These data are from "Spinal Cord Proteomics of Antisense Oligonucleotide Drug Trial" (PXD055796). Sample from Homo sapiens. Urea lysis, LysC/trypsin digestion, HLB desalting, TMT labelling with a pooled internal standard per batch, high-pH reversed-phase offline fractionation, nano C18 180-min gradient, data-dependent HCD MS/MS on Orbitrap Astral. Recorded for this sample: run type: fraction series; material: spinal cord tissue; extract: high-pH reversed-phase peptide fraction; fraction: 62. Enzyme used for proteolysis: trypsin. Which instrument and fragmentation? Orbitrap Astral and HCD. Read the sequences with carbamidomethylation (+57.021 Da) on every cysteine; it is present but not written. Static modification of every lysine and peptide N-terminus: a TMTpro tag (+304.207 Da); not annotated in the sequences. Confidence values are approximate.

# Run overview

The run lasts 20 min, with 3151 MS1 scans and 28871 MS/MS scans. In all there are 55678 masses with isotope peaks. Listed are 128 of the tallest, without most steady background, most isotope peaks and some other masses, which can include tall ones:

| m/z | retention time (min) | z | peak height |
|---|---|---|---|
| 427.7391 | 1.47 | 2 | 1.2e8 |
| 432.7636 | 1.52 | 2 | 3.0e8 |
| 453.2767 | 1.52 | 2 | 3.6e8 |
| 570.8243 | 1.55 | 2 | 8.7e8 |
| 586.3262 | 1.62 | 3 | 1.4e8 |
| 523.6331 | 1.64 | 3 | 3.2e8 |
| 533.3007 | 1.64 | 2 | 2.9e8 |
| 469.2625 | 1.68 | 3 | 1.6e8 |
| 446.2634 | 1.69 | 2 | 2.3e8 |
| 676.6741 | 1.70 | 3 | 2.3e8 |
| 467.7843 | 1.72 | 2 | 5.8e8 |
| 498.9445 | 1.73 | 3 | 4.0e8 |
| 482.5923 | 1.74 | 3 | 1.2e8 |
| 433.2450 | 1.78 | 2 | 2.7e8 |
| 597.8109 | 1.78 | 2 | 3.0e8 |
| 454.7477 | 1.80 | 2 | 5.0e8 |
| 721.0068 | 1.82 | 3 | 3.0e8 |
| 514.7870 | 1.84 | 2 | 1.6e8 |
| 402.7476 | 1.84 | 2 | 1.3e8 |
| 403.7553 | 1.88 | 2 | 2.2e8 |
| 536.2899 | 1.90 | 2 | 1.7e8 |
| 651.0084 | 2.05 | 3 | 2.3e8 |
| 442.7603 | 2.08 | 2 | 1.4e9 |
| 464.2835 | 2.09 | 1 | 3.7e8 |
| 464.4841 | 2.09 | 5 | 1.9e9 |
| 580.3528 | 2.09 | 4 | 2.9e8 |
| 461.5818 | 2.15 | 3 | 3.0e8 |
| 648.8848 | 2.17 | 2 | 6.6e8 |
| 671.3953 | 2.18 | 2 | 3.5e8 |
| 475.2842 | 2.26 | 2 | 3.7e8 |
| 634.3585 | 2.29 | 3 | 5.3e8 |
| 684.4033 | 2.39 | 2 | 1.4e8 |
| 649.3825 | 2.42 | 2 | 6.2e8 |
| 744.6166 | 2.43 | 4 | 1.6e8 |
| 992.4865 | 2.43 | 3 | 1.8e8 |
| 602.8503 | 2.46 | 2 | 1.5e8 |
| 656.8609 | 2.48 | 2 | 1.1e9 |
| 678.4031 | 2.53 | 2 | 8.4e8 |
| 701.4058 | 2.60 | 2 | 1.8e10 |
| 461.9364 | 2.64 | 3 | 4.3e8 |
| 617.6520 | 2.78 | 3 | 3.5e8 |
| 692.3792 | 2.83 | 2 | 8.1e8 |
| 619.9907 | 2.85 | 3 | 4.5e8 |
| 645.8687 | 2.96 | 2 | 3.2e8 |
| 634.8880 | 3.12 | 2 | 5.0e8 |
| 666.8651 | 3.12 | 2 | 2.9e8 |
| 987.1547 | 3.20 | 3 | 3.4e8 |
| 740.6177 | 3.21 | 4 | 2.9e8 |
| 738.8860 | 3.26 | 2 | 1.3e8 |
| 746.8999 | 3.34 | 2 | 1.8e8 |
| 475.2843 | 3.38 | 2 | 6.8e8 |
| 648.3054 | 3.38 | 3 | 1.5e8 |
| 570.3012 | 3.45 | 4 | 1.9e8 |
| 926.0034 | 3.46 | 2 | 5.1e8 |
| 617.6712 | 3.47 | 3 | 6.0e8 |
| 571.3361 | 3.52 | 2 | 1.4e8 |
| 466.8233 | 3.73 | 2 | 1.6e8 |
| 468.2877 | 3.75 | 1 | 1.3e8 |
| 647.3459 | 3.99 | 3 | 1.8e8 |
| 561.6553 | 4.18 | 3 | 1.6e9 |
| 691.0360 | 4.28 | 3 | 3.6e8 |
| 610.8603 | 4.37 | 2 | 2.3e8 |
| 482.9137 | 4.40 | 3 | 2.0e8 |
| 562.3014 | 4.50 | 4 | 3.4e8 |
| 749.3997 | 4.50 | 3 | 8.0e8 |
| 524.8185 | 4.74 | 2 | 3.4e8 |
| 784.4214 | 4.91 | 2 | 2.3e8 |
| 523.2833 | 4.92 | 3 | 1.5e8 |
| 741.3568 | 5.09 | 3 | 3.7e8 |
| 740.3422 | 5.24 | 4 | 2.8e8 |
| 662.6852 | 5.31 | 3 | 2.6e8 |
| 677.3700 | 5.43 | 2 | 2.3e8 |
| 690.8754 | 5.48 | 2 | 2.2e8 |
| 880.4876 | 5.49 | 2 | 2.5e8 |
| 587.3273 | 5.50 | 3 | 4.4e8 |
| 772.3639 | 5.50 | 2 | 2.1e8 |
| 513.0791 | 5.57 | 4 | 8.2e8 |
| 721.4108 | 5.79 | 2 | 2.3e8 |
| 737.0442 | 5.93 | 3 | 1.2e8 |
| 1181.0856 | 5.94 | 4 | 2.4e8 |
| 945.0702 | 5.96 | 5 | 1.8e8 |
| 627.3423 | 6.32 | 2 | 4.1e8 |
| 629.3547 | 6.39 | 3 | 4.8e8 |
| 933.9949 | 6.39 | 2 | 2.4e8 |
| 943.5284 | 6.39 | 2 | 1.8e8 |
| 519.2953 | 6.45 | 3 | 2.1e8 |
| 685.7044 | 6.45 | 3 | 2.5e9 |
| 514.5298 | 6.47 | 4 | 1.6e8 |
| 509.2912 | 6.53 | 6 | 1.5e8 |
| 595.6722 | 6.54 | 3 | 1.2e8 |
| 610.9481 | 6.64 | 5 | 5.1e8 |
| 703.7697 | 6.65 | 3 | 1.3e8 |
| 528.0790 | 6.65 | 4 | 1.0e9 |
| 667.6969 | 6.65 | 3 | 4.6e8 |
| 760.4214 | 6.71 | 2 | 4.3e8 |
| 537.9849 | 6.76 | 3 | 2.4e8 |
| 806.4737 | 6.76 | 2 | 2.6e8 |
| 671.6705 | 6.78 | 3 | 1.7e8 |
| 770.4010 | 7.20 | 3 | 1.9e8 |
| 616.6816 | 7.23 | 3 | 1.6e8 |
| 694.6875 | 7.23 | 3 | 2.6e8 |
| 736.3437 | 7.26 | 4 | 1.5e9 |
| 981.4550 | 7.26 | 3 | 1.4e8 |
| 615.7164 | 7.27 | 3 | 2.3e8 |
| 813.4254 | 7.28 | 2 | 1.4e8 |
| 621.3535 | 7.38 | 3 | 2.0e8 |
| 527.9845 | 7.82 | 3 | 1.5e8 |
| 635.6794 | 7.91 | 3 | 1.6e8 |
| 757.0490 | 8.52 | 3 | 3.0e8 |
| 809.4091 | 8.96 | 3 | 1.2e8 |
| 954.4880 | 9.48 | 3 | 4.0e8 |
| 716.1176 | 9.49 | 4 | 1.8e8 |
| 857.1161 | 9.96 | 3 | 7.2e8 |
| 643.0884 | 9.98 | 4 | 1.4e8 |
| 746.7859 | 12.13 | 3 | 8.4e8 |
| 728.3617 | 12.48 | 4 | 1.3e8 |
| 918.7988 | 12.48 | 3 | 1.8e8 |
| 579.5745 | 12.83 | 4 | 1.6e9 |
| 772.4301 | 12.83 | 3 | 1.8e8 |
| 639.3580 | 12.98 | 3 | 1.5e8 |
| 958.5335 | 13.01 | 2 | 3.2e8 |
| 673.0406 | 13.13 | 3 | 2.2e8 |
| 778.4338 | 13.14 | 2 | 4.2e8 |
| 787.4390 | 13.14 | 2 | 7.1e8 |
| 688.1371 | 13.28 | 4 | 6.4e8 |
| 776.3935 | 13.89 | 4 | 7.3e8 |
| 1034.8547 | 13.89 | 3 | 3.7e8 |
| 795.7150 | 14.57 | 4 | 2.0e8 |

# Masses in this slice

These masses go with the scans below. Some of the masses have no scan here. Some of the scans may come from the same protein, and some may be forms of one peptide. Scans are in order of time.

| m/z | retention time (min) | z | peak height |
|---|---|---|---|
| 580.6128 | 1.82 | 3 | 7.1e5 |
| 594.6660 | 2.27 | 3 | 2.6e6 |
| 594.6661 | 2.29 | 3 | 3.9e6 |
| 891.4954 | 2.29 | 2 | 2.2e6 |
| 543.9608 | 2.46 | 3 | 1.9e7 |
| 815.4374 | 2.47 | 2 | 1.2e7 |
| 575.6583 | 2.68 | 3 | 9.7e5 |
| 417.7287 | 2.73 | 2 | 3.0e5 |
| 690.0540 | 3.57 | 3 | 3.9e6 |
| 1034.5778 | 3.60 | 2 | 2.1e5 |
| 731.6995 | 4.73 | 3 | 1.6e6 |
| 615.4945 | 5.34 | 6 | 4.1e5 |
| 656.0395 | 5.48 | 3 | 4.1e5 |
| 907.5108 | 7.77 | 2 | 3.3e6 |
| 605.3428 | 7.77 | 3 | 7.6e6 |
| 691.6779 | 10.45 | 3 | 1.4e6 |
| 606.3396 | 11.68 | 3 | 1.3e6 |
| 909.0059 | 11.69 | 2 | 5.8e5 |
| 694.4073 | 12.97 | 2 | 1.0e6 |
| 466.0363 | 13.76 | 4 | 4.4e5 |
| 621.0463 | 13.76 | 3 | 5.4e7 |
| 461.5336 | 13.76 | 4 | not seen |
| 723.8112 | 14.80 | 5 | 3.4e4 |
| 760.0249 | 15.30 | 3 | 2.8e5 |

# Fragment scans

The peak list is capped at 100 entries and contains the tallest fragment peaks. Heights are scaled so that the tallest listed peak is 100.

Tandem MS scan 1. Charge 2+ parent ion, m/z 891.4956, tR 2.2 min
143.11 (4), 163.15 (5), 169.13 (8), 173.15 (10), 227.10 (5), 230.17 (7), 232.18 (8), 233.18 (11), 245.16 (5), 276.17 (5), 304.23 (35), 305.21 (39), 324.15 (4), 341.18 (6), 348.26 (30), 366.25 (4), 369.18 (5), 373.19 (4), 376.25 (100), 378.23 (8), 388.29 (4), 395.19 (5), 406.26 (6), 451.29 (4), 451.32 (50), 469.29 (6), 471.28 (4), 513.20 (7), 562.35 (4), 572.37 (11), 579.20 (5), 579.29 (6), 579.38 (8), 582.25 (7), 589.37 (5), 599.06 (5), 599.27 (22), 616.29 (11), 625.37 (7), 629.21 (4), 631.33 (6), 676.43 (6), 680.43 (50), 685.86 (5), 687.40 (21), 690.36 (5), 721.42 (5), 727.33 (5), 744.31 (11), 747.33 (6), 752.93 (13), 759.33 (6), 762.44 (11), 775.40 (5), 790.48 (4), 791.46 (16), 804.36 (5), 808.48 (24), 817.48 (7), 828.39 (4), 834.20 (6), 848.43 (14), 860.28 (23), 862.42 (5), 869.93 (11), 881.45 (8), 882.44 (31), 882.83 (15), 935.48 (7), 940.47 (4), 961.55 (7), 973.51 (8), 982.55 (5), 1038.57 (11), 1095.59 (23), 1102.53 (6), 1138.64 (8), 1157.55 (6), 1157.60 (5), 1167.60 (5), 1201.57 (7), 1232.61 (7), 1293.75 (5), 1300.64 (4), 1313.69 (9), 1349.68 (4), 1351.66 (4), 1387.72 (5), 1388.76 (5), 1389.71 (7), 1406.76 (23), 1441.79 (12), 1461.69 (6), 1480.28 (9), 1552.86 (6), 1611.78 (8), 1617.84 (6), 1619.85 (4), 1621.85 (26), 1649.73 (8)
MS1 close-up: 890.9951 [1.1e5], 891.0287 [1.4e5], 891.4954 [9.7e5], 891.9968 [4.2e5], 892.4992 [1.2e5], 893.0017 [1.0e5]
What each peak is: y1 = 451.32 | y2 = 579.38 | y3 = 680.43 | y4 = 808.48 | y6 = 1038.57 | y7 = 1095.59 | y10 = 1406.76 | b1 = 376.25 | b3 = 572.37 | b4 = 687.40 | y2-NH3 = 562.35 | y4-H2O = 790.48 | y4-NH3 = 791.46 | y10-H2O = 1388.76 | y10-NH3 = 1389.71 | a1 = 348.26 | PVN(+0.98)GTE internal = 599.27 | cleaved tag = 305.21
Candidate: APVN(+0.98)GTEQTQK - very high

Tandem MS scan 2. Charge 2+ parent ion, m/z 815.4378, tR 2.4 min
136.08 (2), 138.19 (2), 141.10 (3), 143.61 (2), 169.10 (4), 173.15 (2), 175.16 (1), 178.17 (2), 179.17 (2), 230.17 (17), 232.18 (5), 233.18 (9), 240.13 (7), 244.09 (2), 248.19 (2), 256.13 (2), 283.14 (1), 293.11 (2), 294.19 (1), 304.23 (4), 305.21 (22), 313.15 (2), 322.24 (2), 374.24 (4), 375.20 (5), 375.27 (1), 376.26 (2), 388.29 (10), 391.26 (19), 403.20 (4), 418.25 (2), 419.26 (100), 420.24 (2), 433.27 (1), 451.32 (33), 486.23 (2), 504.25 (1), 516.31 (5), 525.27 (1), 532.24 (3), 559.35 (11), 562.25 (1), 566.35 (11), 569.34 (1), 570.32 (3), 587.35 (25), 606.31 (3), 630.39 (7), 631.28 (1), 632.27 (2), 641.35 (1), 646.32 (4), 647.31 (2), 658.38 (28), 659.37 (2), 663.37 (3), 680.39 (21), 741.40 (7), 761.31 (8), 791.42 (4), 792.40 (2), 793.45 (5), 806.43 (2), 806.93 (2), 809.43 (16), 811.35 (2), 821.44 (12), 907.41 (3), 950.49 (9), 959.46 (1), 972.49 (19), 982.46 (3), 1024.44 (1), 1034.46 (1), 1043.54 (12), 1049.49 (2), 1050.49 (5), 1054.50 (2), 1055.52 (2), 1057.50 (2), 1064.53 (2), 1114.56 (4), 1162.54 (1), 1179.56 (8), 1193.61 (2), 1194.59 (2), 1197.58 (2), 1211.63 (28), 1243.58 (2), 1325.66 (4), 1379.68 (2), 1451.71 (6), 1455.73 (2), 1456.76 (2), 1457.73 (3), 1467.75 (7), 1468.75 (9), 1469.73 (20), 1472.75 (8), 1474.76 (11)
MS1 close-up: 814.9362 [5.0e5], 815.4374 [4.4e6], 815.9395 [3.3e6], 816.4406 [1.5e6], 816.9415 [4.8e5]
What each peak is: y1 = 451.32 | y2 = 566.35 | y3 = 680.39 | y4 = 809.43 | y5 = 972.49 | y6 = 1043.54 | y7 = 1114.56 | y8 = 1211.63 | y8^2+ = 606.31 | b1 = 419.26 | b2 = 516.31 | b3 = 587.35 | b4 = 658.38 | b5 = 821.44 | b6 = 950.49 | b7 = 1064.53 | b8 = 1179.56 | y3-NH3 = 663.37 | y4-H2O = 791.42 | y4-NH3 = 792.40 | y8-H2O = 1193.61 | y8-NH3 = 1194.59 | b3-NH3 = 570.32 | b4-NH3 = 641.35 | b8-NH3 = 1162.54 | a1 = 391.26 | a3 = 559.35 | a4 = 630.39 | a5 = 793.45 | precursor-H2O^2+ = 806.43 | precursor-NH3^2+ = 806.93 | PA-CO internal = 141.10 | PA internal = 169.10 | PAA internal = 240.13 | EN internal = 244.09 | YE internal = 293.11 | PAAY internal = 403.20 | PAAYE internal = 532.24 | immonium Y = 136.08 | cleaved tag = 305.21
Candidate: NPAAYENDK - very high

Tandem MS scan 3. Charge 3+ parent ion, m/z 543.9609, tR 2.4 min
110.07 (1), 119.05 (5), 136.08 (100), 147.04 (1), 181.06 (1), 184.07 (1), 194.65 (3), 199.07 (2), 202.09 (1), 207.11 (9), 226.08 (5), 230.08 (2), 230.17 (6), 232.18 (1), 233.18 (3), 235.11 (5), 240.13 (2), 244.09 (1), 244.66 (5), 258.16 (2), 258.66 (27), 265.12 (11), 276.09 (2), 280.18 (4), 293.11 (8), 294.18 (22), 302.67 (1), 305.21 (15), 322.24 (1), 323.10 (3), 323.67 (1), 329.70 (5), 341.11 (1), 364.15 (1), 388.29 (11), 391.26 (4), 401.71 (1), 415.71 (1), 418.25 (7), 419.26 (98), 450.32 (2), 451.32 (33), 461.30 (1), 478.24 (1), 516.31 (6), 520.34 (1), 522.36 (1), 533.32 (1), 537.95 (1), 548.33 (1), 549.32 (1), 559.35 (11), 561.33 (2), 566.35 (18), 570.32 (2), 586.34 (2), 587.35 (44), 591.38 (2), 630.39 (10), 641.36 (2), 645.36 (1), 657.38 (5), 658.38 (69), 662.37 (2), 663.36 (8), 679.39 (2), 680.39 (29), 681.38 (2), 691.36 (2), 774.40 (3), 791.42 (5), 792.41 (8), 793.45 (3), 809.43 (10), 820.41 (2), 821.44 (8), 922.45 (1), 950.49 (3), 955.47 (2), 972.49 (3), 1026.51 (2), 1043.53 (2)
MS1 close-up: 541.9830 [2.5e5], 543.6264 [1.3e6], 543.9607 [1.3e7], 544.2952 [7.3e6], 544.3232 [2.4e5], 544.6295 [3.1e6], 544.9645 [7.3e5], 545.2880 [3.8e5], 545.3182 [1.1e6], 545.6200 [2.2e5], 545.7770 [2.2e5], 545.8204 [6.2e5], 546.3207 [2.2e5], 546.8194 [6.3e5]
Same neutral mass as scan 2, at another charge and at about the same time. The peaks in common include that scan's b5, b6, y1, y2, y3, y4, y5 and y6.
What each peak is: y1 = 451.32 | y2 = 566.35 | y3 = 680.39 | y4 = 809.43 | y5 = 972.49 | y6 = 1043.53 | b1 = 419.26 | b2 = 516.31 | b3 = 587.35 | b4 = 658.38 | b5 = 821.44 | b6 = 950.49 | y2-H2O = 548.33 | y2-NH3 = 549.32 | y3-H2O = 662.37 | y3-NH3 = 663.36 | y4-H2O = 791.42 | y4-NH3 = 792.41 | y5-NH3 = 955.47 | y5-NH3^2+ = 478.24 | y6-NH3 = 1026.51 | b3-NH3 = 570.32 | b4-NH3 = 641.36 | a1 = 391.26 | a3 = 559.35 | a4 = 630.39 | a5 = 793.45 | precursor-H2O^3+ = 537.95 | AY-CO internal = 207.11 | EN-H2O internal = 226.08 | ND internal = 230.08 | AY internal = 235.11 | PAA internal = 240.13 | EN internal = 244.09 | YE-CO internal = 265.12 | YE internal = 293.11 | AYE internal = 364.15 | immonium Y = 136.08 | cleaved tag = 305.21
Candidate: NPAAYENDK - very high

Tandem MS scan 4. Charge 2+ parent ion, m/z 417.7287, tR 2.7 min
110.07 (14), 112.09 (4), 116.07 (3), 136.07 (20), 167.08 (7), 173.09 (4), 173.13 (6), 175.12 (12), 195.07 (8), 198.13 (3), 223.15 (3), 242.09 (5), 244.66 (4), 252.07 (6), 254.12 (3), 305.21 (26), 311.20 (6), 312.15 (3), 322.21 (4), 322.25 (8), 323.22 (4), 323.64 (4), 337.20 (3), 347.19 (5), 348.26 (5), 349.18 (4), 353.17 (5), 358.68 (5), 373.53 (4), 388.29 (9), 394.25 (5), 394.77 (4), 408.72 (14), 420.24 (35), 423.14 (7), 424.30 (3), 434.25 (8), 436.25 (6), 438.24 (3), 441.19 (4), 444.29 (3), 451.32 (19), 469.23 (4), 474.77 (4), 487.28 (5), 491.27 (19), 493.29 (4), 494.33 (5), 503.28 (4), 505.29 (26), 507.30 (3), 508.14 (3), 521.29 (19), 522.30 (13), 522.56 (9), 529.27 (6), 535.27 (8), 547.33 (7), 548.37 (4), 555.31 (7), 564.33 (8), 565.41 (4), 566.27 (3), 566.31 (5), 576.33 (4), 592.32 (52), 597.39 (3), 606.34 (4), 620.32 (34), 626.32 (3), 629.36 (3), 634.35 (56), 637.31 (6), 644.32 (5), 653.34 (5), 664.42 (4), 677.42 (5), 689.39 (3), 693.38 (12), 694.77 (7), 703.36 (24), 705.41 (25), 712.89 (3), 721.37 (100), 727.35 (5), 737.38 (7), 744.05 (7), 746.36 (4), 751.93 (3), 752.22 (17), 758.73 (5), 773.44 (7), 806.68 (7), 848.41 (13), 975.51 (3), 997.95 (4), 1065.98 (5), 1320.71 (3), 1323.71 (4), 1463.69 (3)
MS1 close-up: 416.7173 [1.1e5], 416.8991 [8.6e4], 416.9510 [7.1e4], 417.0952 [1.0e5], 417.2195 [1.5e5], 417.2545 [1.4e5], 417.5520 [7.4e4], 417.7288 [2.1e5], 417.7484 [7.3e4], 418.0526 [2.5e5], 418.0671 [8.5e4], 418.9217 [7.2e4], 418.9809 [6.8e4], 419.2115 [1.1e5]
What each peak is: nothing assigned
Candidate: unassigned

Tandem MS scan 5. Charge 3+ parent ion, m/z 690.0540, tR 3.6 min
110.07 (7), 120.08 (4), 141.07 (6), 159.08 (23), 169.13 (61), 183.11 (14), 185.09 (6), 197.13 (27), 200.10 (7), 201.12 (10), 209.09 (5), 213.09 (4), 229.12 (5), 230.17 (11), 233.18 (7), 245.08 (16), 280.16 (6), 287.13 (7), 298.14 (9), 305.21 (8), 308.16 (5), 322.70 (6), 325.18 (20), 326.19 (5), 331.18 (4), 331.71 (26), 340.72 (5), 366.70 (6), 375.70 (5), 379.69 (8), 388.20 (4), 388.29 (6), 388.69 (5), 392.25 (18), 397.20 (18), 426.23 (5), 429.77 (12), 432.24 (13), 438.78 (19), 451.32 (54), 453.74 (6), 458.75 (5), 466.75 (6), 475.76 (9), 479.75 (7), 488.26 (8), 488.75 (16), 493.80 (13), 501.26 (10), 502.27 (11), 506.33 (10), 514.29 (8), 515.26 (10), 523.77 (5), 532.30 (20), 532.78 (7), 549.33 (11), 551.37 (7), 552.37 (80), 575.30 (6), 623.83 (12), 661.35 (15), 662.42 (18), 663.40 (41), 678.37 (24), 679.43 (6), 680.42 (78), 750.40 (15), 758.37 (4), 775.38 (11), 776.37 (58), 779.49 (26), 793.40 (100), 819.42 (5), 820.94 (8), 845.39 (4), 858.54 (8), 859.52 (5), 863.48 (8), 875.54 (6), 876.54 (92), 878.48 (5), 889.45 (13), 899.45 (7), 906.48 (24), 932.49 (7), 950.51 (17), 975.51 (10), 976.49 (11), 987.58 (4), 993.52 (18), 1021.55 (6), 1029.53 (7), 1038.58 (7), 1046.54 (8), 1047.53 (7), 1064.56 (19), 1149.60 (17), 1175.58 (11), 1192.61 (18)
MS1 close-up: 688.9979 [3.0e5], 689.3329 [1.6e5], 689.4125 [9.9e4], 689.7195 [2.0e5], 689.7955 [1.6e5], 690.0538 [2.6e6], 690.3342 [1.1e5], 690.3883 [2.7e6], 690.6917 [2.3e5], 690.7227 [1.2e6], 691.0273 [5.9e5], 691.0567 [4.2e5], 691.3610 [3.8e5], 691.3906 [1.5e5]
What each peak is: y1 = 451.32 | y2 = 552.37 | y3 = 680.42 | y3^2+ = 340.72 | y4 = 779.49 | y5 = 876.54 | y5^2+ = 438.78 | b1 = 392.25 | b2 = 549.33 | b3 = 678.37 | b4 = 793.40 | b4^2+ = 397.20 | b5 = 906.48 | b5^2+ = 453.74 | b7 = 1064.56 | b7^2+ = 532.78 | b8 = 1192.61 | y3-H2O = 662.42 | y3-NH3 = 663.40 | y3-H2O^2+ = 331.71 | y5-NH3 = 859.52 | y5-H2O^2+ = 429.77 | y6-NH3 = 987.58 | y6-H2O^2+ = 493.80 | b2-NH3 = 532.30 | b3-NH3 = 661.35 | b3-NH3^2+ = 331.18 | b4-H2O = 775.38 | b4-NH3 = 776.37 | b4-H2O^2+ = 388.20 | b4-NH3^2+ = 388.69 | b5-NH3 = 889.45 | b6-H2O = 975.51 | b6-NH3 = 976.49 | b6-H2O^2+ = 488.26 | b6-NH3^2+ = 488.75 | b7-H2O = 1046.54 | b7-NH3 = 1047.53 | b7-H2O^2+ = 523.77 | b8-NH3 = 1175.58 | a5 = 878.48 | SA-H2O internal = 141.07 | SA internal = 159.08 | PV-CO internal = 169.13 | LS-H2O internal = 183.11 | PV internal = 197.13 | AQ internal = 200.10 | LS internal = 201.12 | DL internal = 229.12 | ED internal = 245.08 | R(+0.98)E internal = 287.13 | QPV internal = 325.18 | PVQT internal = 426.23 | cleaved tag = 305.21
Candidate: SR(+0.98)EDLSAQPVQTK - high

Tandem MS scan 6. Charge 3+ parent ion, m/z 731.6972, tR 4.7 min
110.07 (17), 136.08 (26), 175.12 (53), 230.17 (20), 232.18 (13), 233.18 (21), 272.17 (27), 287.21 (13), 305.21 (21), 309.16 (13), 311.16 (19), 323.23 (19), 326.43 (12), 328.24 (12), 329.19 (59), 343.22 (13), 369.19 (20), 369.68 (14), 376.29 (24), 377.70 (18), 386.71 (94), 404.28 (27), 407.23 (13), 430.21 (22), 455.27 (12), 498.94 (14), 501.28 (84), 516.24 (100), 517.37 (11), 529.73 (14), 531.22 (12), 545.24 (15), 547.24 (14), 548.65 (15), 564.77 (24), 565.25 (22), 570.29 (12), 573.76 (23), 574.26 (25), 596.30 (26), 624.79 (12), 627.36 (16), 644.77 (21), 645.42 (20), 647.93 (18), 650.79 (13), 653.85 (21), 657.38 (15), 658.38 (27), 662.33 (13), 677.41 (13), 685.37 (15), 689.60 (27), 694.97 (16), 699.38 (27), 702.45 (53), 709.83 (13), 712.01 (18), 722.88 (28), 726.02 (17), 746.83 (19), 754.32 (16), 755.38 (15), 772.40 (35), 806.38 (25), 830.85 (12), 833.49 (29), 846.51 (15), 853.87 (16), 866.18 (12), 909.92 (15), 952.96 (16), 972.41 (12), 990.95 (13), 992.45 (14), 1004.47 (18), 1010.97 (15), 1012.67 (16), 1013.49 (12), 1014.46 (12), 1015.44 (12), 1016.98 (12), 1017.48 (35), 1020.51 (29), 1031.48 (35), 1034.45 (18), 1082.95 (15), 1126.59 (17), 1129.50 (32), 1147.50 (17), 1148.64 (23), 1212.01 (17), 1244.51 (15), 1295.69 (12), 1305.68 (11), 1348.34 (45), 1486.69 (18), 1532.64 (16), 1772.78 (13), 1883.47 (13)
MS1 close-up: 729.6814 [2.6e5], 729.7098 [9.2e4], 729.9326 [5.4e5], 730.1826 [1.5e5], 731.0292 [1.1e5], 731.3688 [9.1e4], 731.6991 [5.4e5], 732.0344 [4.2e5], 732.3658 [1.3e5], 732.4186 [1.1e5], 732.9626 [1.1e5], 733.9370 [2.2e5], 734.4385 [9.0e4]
What each peak is: y1 = 175.12 | y5 = 501.28 | y6 = 657.38 | y6^2+ = 329.19 | y7 = 772.40 | y7^2+ = 386.71 | y10 = 1031.48 | y10^2+ = 516.24 | y11^2+ = 573.76 | b1 = 404.28 | b2 = 517.37 | b3 = 645.42 | b4 = 702.45 | b5 = 833.49 | y7-NH3 = 755.38 | y7-H2O^2+ = 377.70 | y10-NH3 = 1014.46 | y11-NH3^2+ = 565.25 | y12-NH3 = 1244.51 | y17-NH3 = 1772.78 | a1 = 376.29 | precursor-NH3^3+ = 726.02 | LQGM internal = 430.21 | cleaved tag = 305.21 | y11^2+ isotope = 574.26
Candidate: VLQGMVDDGSDDRPAGTR - very high

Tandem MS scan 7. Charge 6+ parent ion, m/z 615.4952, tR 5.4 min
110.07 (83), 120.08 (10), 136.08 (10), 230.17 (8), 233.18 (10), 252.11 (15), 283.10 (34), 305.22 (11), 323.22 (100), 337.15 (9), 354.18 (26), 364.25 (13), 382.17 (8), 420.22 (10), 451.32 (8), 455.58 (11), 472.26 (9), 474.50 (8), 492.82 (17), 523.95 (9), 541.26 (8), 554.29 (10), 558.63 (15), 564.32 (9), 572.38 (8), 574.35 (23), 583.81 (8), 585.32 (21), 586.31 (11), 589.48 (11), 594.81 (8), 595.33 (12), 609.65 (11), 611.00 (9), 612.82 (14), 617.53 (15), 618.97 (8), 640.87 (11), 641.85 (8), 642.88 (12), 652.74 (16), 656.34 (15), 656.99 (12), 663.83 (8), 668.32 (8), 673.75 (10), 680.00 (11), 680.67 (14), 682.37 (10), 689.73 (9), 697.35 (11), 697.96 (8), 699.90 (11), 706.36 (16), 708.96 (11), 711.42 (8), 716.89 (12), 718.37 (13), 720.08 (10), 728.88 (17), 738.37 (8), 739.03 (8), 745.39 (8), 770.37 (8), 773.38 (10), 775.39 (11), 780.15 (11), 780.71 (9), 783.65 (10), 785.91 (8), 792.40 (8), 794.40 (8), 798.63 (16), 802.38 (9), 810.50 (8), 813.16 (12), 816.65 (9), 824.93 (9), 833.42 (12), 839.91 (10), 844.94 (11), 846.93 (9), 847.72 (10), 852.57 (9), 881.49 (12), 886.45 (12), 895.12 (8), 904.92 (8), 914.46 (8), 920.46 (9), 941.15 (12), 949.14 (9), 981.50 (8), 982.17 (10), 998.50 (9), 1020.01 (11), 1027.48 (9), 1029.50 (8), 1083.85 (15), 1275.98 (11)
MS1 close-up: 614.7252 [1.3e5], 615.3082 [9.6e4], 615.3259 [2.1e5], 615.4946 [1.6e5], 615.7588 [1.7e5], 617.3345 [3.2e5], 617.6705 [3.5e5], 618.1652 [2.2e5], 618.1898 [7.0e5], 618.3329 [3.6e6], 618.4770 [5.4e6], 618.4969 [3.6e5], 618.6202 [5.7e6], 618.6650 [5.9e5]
What each peak is: nothing assigned
Candidate: unidentified

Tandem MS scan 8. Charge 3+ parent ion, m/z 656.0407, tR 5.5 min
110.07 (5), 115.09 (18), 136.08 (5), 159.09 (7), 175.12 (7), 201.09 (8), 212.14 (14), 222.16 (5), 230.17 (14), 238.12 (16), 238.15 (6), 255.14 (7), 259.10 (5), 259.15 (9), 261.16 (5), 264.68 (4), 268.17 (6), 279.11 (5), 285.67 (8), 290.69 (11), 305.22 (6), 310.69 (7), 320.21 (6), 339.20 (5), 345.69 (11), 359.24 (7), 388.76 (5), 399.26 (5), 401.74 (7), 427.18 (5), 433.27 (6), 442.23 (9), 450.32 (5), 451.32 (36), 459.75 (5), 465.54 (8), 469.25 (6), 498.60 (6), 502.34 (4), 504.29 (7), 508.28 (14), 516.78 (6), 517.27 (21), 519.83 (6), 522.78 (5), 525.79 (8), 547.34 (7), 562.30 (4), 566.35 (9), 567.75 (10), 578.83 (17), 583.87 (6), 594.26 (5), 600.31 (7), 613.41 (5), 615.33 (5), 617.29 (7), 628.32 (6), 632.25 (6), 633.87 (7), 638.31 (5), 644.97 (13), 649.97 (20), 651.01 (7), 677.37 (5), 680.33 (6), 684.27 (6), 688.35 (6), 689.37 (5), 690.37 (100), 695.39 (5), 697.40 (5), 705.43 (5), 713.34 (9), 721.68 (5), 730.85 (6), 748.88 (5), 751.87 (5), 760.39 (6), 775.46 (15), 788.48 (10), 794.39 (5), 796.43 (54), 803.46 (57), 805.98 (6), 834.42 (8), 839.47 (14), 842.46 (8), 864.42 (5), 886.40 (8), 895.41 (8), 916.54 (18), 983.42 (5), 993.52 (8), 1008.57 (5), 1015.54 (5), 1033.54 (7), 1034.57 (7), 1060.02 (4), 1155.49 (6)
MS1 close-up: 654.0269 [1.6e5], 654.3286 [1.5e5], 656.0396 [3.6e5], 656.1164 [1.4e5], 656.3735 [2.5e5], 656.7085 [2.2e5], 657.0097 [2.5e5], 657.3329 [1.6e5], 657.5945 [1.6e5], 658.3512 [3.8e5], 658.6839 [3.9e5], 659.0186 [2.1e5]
What each peak is: y1 = 451.32 | y2 = 566.35 | y3 = 695.39 | y4 = 796.43 | b1 = 433.27 | b4 = 690.37 | b5 = 803.46 | b6 = 916.54 | y3-H2O = 677.37 | y6-NH3^2+ = 516.78 | a5 = 775.46
Candidate: QEAGLIPRTEDK with an M+1 precursor - high

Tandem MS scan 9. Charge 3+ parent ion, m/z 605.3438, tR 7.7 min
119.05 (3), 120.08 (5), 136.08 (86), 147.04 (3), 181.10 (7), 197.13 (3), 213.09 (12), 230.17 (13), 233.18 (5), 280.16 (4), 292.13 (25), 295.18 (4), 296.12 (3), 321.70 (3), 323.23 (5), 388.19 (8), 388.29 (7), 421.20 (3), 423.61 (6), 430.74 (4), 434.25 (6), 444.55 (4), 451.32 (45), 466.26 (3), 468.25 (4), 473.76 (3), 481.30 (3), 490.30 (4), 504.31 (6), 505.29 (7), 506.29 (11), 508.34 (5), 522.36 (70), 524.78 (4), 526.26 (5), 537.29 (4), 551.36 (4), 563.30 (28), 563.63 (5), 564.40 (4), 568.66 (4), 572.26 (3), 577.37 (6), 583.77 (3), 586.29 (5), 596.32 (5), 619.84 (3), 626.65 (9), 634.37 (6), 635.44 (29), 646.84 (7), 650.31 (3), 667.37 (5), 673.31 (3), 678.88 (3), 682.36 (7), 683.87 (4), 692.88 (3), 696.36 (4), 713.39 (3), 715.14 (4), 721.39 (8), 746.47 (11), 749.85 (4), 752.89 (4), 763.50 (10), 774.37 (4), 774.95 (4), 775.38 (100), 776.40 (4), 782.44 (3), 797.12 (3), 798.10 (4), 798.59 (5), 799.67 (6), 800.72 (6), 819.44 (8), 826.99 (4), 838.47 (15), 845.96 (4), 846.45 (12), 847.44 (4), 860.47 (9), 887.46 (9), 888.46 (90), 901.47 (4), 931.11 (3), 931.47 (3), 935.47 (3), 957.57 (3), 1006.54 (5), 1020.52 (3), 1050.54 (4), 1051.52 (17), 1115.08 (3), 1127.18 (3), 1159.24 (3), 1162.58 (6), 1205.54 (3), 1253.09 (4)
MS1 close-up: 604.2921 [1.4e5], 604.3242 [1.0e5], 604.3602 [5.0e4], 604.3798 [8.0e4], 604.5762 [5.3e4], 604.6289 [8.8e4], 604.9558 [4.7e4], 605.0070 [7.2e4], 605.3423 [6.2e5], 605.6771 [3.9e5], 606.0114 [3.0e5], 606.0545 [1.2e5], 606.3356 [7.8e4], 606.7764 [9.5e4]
What each peak is: y1 = 451.32 | y2 = 522.36 | y3 = 635.44 | y4 = 763.50 | b1 = 434.25 | b2 = 563.30 | b4 = 775.38 | b5 = 888.46 | b6 = 1051.52 | y4-NH3 = 746.47 | b7-NH3 = 1162.58 | a5 = 860.47 | PD internal = 213.09 | YQ internal = 292.13 | immonium Y = 136.08
Candidate: EEPDIYQIAK - very high

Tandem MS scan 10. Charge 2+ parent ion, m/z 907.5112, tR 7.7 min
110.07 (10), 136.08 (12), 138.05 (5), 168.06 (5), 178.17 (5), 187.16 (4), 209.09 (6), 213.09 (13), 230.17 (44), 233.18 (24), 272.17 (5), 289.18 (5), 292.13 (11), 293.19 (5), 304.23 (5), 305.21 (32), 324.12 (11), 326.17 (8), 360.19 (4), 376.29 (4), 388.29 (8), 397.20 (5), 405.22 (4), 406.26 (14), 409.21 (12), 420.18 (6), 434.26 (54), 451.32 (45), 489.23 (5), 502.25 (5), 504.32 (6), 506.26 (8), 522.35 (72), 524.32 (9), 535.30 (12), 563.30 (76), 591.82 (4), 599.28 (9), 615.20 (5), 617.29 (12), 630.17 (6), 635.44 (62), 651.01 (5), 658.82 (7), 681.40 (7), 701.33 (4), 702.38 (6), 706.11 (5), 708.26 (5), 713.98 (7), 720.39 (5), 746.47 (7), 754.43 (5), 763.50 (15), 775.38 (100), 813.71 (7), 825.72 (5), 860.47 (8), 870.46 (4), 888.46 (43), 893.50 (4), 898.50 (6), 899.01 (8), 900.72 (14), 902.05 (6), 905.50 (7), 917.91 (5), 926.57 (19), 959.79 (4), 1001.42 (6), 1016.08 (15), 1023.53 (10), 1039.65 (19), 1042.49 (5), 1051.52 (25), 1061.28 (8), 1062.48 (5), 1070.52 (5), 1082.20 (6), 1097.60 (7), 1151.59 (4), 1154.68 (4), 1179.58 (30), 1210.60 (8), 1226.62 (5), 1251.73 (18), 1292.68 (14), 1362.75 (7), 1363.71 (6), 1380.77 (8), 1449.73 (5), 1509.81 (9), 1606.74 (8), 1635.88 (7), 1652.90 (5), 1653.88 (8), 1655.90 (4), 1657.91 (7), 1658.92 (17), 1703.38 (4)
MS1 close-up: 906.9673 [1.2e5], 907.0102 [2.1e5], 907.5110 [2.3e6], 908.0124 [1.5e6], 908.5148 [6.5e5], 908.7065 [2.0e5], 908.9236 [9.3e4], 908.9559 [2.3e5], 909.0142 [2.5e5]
Same neutral mass as scan 9, at another charge and at about the same time. The peaks in common include that scan's b2, b4, b5, b6, y1, y2, y3 and y4.
What each peak is: y1 = 451.32 | y2 = 522.35 | y3 = 635.44 | y4 = 763.50 | y5 = 926.57 | y6 = 1039.65 | y7 = 1154.68 | y8 = 1251.73 | y9 = 1380.77 | b1 = 434.26 | b2 = 563.30 | b4 = 775.38 | b5 = 888.46 | b6 = 1051.52 | b7 = 1179.58 | b8 = 1292.68 | b9 = 1363.71 | y4-NH3 = 746.47 | y9-H2O = 1362.75 | b5-H2O = 870.46 | a1 = 406.26 | a2 = 535.30 | a5 = 860.47 | a6 = 1023.53 | a7 = 1151.59 | precursor-H2O^2+ = 898.50 | precursor-NH3^2+ = 899.01 | PD internal = 213.09 | YQ internal = 292.13 | PDI internal = 326.17 | PDIY internal = 489.23 | PDIYQ internal = 617.29 | immonium Y = 136.08 | cleaved tag = 305.21
Candidate: EEPDIYQIAK - very high

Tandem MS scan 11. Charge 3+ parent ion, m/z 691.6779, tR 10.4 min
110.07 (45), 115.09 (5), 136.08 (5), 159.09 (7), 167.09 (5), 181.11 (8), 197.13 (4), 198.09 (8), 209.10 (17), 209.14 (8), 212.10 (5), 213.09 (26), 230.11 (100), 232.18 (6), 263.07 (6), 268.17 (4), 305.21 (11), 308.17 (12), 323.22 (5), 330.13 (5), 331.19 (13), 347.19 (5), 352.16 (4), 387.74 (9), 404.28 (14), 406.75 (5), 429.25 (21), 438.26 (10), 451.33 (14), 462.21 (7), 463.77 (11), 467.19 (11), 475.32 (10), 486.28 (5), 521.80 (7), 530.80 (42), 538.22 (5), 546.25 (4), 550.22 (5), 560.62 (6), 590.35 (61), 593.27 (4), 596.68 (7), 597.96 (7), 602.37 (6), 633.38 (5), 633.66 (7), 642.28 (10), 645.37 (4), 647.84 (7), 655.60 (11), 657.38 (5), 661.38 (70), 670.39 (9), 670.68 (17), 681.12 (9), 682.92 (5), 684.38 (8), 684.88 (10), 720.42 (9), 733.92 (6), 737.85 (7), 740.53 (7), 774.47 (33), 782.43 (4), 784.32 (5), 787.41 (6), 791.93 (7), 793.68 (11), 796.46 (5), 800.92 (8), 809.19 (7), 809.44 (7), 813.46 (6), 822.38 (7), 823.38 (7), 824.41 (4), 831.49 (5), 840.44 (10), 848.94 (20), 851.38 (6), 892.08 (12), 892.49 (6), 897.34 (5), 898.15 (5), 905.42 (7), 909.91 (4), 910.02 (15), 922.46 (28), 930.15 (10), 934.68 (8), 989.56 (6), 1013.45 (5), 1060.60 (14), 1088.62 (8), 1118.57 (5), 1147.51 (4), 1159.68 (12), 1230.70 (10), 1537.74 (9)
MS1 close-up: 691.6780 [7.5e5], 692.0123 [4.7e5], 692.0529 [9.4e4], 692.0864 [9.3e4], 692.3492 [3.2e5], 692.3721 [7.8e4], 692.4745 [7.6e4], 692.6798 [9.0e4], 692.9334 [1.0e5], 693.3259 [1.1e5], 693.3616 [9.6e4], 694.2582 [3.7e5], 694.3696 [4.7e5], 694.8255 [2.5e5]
What each peak is: y2 = 230.11 | y9 = 1013.45 | b1 = 404.28 | b2 = 475.32 | b3 = 590.35 | b4 = 661.38 | b5 = 774.47 | b7 = 989.56 | b8 = 1060.60 | b9 = 1159.68 | b10 = 1230.70 | b11^2+ = 684.38 | b12^2+ = 733.92 | b14^2+ = 848.94 | b15^2+ = 922.46 | y2-H2O = 212.10 | y2-NH3 = 213.09 | y6-CH4SO = 642.28 | y8-NH3 = 897.34 | b13-H2O^2+ = 782.43 | b14-NH3^2+ = 840.44 | AH-CO internal = 181.11 | AH internal = 209.10 | DM(+15.99) internal = 263.07 | VAH internal = 308.17 | VDD internal = 330.13 | HVD internal = 352.16 | HVDD internal = 467.19 | immonium H = 110.07 | cleaved tag = 305.21 | b11^2+ isotope = 684.88
Candidate: VADALTNAVAHVDDM(+15.99)PN - very high

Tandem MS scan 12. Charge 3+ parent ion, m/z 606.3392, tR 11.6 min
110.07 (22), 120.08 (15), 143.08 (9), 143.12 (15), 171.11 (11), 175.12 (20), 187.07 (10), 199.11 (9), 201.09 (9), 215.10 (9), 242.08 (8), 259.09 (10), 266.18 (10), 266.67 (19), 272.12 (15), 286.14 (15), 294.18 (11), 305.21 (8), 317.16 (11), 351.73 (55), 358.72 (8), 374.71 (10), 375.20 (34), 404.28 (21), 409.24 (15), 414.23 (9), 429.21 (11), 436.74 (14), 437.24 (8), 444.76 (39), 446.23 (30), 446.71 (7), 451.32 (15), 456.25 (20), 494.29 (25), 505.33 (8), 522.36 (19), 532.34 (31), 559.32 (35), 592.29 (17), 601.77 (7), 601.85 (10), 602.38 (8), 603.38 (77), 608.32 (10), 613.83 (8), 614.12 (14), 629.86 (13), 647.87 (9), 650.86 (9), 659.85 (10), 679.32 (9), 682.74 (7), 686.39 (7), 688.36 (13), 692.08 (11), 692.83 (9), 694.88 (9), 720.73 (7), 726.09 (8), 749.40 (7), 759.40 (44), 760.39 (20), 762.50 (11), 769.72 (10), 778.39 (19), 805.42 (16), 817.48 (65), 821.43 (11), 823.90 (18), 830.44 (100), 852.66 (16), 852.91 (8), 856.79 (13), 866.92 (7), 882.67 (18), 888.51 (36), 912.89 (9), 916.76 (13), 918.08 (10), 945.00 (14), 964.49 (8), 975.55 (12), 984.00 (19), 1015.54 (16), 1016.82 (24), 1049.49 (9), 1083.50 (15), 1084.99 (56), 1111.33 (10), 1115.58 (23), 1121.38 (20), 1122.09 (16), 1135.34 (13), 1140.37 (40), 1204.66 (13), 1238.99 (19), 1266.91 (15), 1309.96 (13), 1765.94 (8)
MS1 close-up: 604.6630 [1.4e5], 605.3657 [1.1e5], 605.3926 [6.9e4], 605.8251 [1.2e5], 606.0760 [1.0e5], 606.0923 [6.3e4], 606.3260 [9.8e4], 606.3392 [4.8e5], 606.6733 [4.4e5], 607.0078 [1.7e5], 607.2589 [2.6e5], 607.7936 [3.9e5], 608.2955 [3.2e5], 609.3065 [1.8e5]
What each peak is: y1 = 175.12 | y3 = 375.20 | y4 = 446.23 | y5 = 559.32 | y6 = 688.36 | y7 = 759.40 | y8 = 830.44 | y11 = 1115.58 | b1 = 404.28 | b2 = 532.34 | b3 = 603.38 | b5 = 817.48 | b6 = 888.51 | y4-NH3 = 429.21 | y9-H2O^2+ = 456.25 | AAE internal = 272.12 | AVD internal = 286.14 | cleaved tag = 305.21
Candidate: VQAVDAVAAELAAER - very high

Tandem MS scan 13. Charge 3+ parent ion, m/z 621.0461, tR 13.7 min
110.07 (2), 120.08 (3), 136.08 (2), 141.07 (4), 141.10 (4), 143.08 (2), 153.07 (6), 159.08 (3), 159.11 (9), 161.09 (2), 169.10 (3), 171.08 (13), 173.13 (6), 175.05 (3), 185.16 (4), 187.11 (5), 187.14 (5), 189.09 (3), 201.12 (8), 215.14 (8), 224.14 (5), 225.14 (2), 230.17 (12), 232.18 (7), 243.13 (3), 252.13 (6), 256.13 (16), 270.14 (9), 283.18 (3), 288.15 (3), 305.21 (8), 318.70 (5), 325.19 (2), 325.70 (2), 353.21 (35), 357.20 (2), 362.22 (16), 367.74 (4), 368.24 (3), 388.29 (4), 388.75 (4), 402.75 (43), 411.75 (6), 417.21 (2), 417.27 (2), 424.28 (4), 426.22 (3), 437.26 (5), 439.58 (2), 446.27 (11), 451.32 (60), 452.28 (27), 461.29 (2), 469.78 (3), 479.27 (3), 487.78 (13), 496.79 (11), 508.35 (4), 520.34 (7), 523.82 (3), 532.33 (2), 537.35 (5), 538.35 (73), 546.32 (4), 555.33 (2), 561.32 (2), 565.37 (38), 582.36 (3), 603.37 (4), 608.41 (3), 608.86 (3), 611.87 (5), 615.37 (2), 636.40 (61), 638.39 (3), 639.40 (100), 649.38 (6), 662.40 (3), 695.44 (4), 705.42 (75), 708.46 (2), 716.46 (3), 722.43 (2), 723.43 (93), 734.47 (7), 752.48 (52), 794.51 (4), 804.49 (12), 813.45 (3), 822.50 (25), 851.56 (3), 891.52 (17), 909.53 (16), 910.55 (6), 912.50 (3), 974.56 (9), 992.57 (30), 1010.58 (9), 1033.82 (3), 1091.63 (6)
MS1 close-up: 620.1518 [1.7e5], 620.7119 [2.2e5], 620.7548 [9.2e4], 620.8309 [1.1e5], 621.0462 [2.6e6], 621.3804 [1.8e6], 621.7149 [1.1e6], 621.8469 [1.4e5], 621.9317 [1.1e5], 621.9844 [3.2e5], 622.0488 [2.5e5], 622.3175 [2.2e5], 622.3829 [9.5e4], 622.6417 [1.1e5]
What each peak is: y1 = 451.32 | y2 = 538.35 | y3 = 639.40 | y4 = 752.48 | y5 = 851.56 | y11^2+ = 705.42 | b1 = 452.28 | b2 = 565.37 | b3 = 636.40 | b4 = 723.43 | b5 = 822.50 | b6 = 909.53 | b7 = 1010.58 | y2-H2O = 520.34 | y4-H2O = 734.47 | y4-H2O^2+ = 367.74 | y5-H2O^2+ = 417.27 | b5-H2O = 804.49 | b6-H2O = 891.52 | b7-H2O = 992.57 | b8-H2O = 1091.63 | a1 = 424.28 | a3 = 608.41 | a4 = 695.44 | a5 = 794.51 | precursor-NH3^3+ = 615.37 | AS-H2O internal = 141.07 | AS internal = 159.08 | SV-CO internal = 159.11 | ST-CO internal = 161.09 | SV-H2O internal = 169.10 | ST-H2O internal = 171.08 | TV-CO internal = 173.13 | SV internal = 187.11 | LT-CO internal = 187.14 | ST internal = 189.09 | TV internal = 201.12 | LT internal = 215.14 | immonium F = 120.08 | cleaved tag = 305.21
Candidate: FLASVSTVLTSK - very high

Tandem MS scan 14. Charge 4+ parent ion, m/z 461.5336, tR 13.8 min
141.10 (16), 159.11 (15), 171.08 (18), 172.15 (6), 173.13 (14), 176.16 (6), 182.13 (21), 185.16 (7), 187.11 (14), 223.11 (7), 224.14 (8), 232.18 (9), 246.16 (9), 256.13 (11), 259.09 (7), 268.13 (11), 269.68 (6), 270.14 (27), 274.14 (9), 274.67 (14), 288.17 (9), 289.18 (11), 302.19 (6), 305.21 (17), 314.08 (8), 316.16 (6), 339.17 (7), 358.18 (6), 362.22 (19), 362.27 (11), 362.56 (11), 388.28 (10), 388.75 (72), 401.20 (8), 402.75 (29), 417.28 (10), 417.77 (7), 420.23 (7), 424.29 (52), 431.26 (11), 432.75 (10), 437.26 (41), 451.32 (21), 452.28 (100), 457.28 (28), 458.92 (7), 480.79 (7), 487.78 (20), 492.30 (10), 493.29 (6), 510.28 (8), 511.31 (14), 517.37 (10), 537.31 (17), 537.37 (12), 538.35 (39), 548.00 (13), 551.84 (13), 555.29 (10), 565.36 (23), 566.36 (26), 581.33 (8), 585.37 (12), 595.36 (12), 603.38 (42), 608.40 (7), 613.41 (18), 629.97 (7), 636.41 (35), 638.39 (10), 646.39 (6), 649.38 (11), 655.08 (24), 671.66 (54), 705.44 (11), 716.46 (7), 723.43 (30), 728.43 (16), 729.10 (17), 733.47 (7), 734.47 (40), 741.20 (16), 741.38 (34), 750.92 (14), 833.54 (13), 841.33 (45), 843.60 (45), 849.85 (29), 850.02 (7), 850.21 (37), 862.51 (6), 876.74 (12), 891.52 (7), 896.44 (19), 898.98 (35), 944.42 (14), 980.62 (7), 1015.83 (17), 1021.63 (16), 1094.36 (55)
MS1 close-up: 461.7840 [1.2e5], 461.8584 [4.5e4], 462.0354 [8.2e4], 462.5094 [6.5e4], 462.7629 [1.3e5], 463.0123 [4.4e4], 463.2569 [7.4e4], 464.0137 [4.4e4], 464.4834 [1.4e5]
Compared with scan 13, this peptide measures about 18.01 Da lighter. The peaks in common include scan 13's b1, b2, b3, b4, y1 and y2. Moved by the same mass: scan 13's y4 to 734.47, y5 to 833.54.
What each peak is: y1 = 451.32 | y2 = 538.35 | y2^2+ = 269.68 | y4 = 734.47 | y5 = 833.54 | y7 = 1021.63 | y7^2+ = 511.31 | b1 = 452.28 | b2 = 565.36 | b3 = 636.41 | b4 = 723.43 | y3-H2O = 603.38 | y3-H2O^2+ = 302.19 | y4-H2O = 716.46 | y8-H2O^2+ = 551.84 | y9-H2O^2+ = 595.36 | b6-H2O = 891.52 | a1 = 424.29 | a2 = 537.37 | a3 = 608.40 | precursor-NH3^4+ = 457.28 | SVS internal = 274.14 | cleaved tag = 305.21
Candidate: FLASVSTVLT(-18.01)SK - high

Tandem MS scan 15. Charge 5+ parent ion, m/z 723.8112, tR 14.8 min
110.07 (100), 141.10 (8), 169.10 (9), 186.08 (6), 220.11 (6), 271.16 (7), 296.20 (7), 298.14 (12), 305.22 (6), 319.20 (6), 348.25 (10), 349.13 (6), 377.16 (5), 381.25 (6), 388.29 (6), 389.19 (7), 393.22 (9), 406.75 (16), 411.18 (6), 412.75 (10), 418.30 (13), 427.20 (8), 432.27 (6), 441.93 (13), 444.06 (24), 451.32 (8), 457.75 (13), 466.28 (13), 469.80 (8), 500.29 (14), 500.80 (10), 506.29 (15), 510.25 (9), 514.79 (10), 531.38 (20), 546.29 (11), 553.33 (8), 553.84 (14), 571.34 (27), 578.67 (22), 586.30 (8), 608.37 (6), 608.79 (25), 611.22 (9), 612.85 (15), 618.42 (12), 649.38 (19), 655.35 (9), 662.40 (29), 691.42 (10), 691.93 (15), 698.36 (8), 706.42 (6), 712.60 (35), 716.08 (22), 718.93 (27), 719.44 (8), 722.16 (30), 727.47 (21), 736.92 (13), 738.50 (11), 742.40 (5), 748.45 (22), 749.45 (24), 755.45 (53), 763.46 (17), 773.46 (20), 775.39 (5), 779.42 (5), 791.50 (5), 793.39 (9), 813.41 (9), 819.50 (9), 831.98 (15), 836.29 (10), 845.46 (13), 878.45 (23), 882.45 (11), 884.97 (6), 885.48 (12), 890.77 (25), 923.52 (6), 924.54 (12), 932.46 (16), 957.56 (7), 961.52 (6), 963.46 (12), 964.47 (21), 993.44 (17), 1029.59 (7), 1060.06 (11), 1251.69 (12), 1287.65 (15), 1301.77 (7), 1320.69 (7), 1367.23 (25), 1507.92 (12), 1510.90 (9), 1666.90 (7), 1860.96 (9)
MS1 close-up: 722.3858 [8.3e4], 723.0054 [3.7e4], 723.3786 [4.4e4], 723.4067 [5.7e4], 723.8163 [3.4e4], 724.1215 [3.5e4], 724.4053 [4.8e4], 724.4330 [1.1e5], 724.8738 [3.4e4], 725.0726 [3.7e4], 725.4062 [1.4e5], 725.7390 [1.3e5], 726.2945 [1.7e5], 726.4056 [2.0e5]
What each peak is: nothing assigned
Candidate: no confident match

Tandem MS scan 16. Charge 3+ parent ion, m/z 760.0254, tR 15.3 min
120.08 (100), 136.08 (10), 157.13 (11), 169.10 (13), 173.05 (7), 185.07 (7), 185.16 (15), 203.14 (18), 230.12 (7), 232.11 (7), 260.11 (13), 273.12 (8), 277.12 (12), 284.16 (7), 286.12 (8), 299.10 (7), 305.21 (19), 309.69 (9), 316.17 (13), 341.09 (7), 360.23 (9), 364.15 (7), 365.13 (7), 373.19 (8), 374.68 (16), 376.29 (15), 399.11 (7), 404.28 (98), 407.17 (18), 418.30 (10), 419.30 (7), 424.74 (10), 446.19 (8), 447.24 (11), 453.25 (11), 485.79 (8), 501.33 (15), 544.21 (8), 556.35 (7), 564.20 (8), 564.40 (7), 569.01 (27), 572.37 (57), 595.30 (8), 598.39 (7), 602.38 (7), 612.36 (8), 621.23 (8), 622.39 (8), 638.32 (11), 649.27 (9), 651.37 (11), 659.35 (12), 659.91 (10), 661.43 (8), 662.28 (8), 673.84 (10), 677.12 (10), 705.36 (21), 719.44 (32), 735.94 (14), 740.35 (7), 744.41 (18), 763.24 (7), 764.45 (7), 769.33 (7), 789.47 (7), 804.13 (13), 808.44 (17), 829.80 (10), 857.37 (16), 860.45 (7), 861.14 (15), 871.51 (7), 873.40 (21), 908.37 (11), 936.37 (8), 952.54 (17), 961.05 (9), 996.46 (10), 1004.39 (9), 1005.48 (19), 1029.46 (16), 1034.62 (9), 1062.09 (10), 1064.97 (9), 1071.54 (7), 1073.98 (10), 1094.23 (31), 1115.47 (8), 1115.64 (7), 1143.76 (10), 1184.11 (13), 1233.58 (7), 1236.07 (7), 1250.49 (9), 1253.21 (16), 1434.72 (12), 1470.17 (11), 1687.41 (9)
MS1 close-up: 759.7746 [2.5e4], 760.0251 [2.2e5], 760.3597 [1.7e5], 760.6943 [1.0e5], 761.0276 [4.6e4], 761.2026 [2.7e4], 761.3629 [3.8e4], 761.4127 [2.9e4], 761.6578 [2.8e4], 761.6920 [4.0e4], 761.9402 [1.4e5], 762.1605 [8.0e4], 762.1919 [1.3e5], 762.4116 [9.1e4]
What each peak is: y2 = 203.14 | b1 = 404.28 | b2 = 501.33 | b3 = 572.37 | b4 = 719.44 | a1 = 376.29 | SNA internal = 273.12 | PAF internal = 316.17 | FES internal = 364.15 | GFC internal = 365.13 | FCV internal = 407.17 | immonium F = 120.08 | cleaved tag = 305.21
Candidate: VPAFEGDDGFCVFESNAI - moderate

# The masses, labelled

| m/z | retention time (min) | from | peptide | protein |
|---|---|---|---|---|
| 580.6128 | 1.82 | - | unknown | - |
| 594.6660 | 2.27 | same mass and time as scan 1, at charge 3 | APVN(+0.98)GTEQTQK | TJP1 |
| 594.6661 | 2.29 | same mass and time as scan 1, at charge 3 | APVN(+0.98)GTEQTQK | TJP1 |
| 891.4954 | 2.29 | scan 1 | APVN(+0.98)GTEQTQK | TJP1 |
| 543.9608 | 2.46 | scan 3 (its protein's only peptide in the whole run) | NPAAYENDK | UQCRQ (rests on one peptide) |
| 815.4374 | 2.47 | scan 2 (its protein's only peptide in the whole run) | NPAAYENDK | UQCRQ (rests on one peptide) |
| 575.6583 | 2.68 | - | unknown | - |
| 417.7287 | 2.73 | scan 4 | unknown | - |
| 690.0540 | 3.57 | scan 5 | SR(+0.98)EDLSAQPVQTK | TJP1 |
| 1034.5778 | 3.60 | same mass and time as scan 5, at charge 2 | SR(+0.98)EDLSAQPVQTK | TJP1 |
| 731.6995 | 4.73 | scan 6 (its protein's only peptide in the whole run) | VLQGMVDDGSDDRPAGTR | PDLIM3 (rests on one peptide) |
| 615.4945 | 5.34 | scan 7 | unknown | - |
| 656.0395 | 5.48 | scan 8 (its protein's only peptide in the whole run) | QEAGLIPRTEDK with an M+1 precursor | ARHGEF37 (rests on one peptide) |
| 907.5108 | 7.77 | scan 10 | EEPDIYQIAK | TJP1 |
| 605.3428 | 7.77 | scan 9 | EEPDIYQIAK | TJP1 |
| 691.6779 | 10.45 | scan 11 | VADALTNAVAHVDDM(+15.99)PN | HBA1 (or a close relative) |
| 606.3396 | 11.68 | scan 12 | VQAVDAVAAELAAER | SPTBN2 |
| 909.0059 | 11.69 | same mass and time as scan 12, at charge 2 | VQAVDAVAAELAAER | SPTBN2 |
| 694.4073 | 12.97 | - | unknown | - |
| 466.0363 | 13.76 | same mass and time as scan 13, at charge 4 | FLASVSTVLTSK | HBA1 (or a close relative) |
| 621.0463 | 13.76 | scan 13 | FLASVSTVLTSK | HBA1 (or a close relative) |
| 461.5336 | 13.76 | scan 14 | FLASVSTVLT(-18.01)SK | HBA1 (or a close relative) |
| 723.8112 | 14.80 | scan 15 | unknown | - |
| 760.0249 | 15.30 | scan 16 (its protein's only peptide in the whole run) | VPAFEGDDGFCVFESNAI (uncertain) | EEF1G, if the peptide is right (rests on one peptide) |

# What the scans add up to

- Scans 1, 5, 9 and 10: 3 peptides of Tight junction protein 1 (TJP1, Q07157). These scans cover residues 617-629, 664-673 and 1508-1518 of its 1748 residues.
- Scans 11, 13 and 14: 2 peptides of Hemoglobin subunit alpha (HBA1, P69905). These scans cover residues 63-79 and 129-140 of its 142 residues.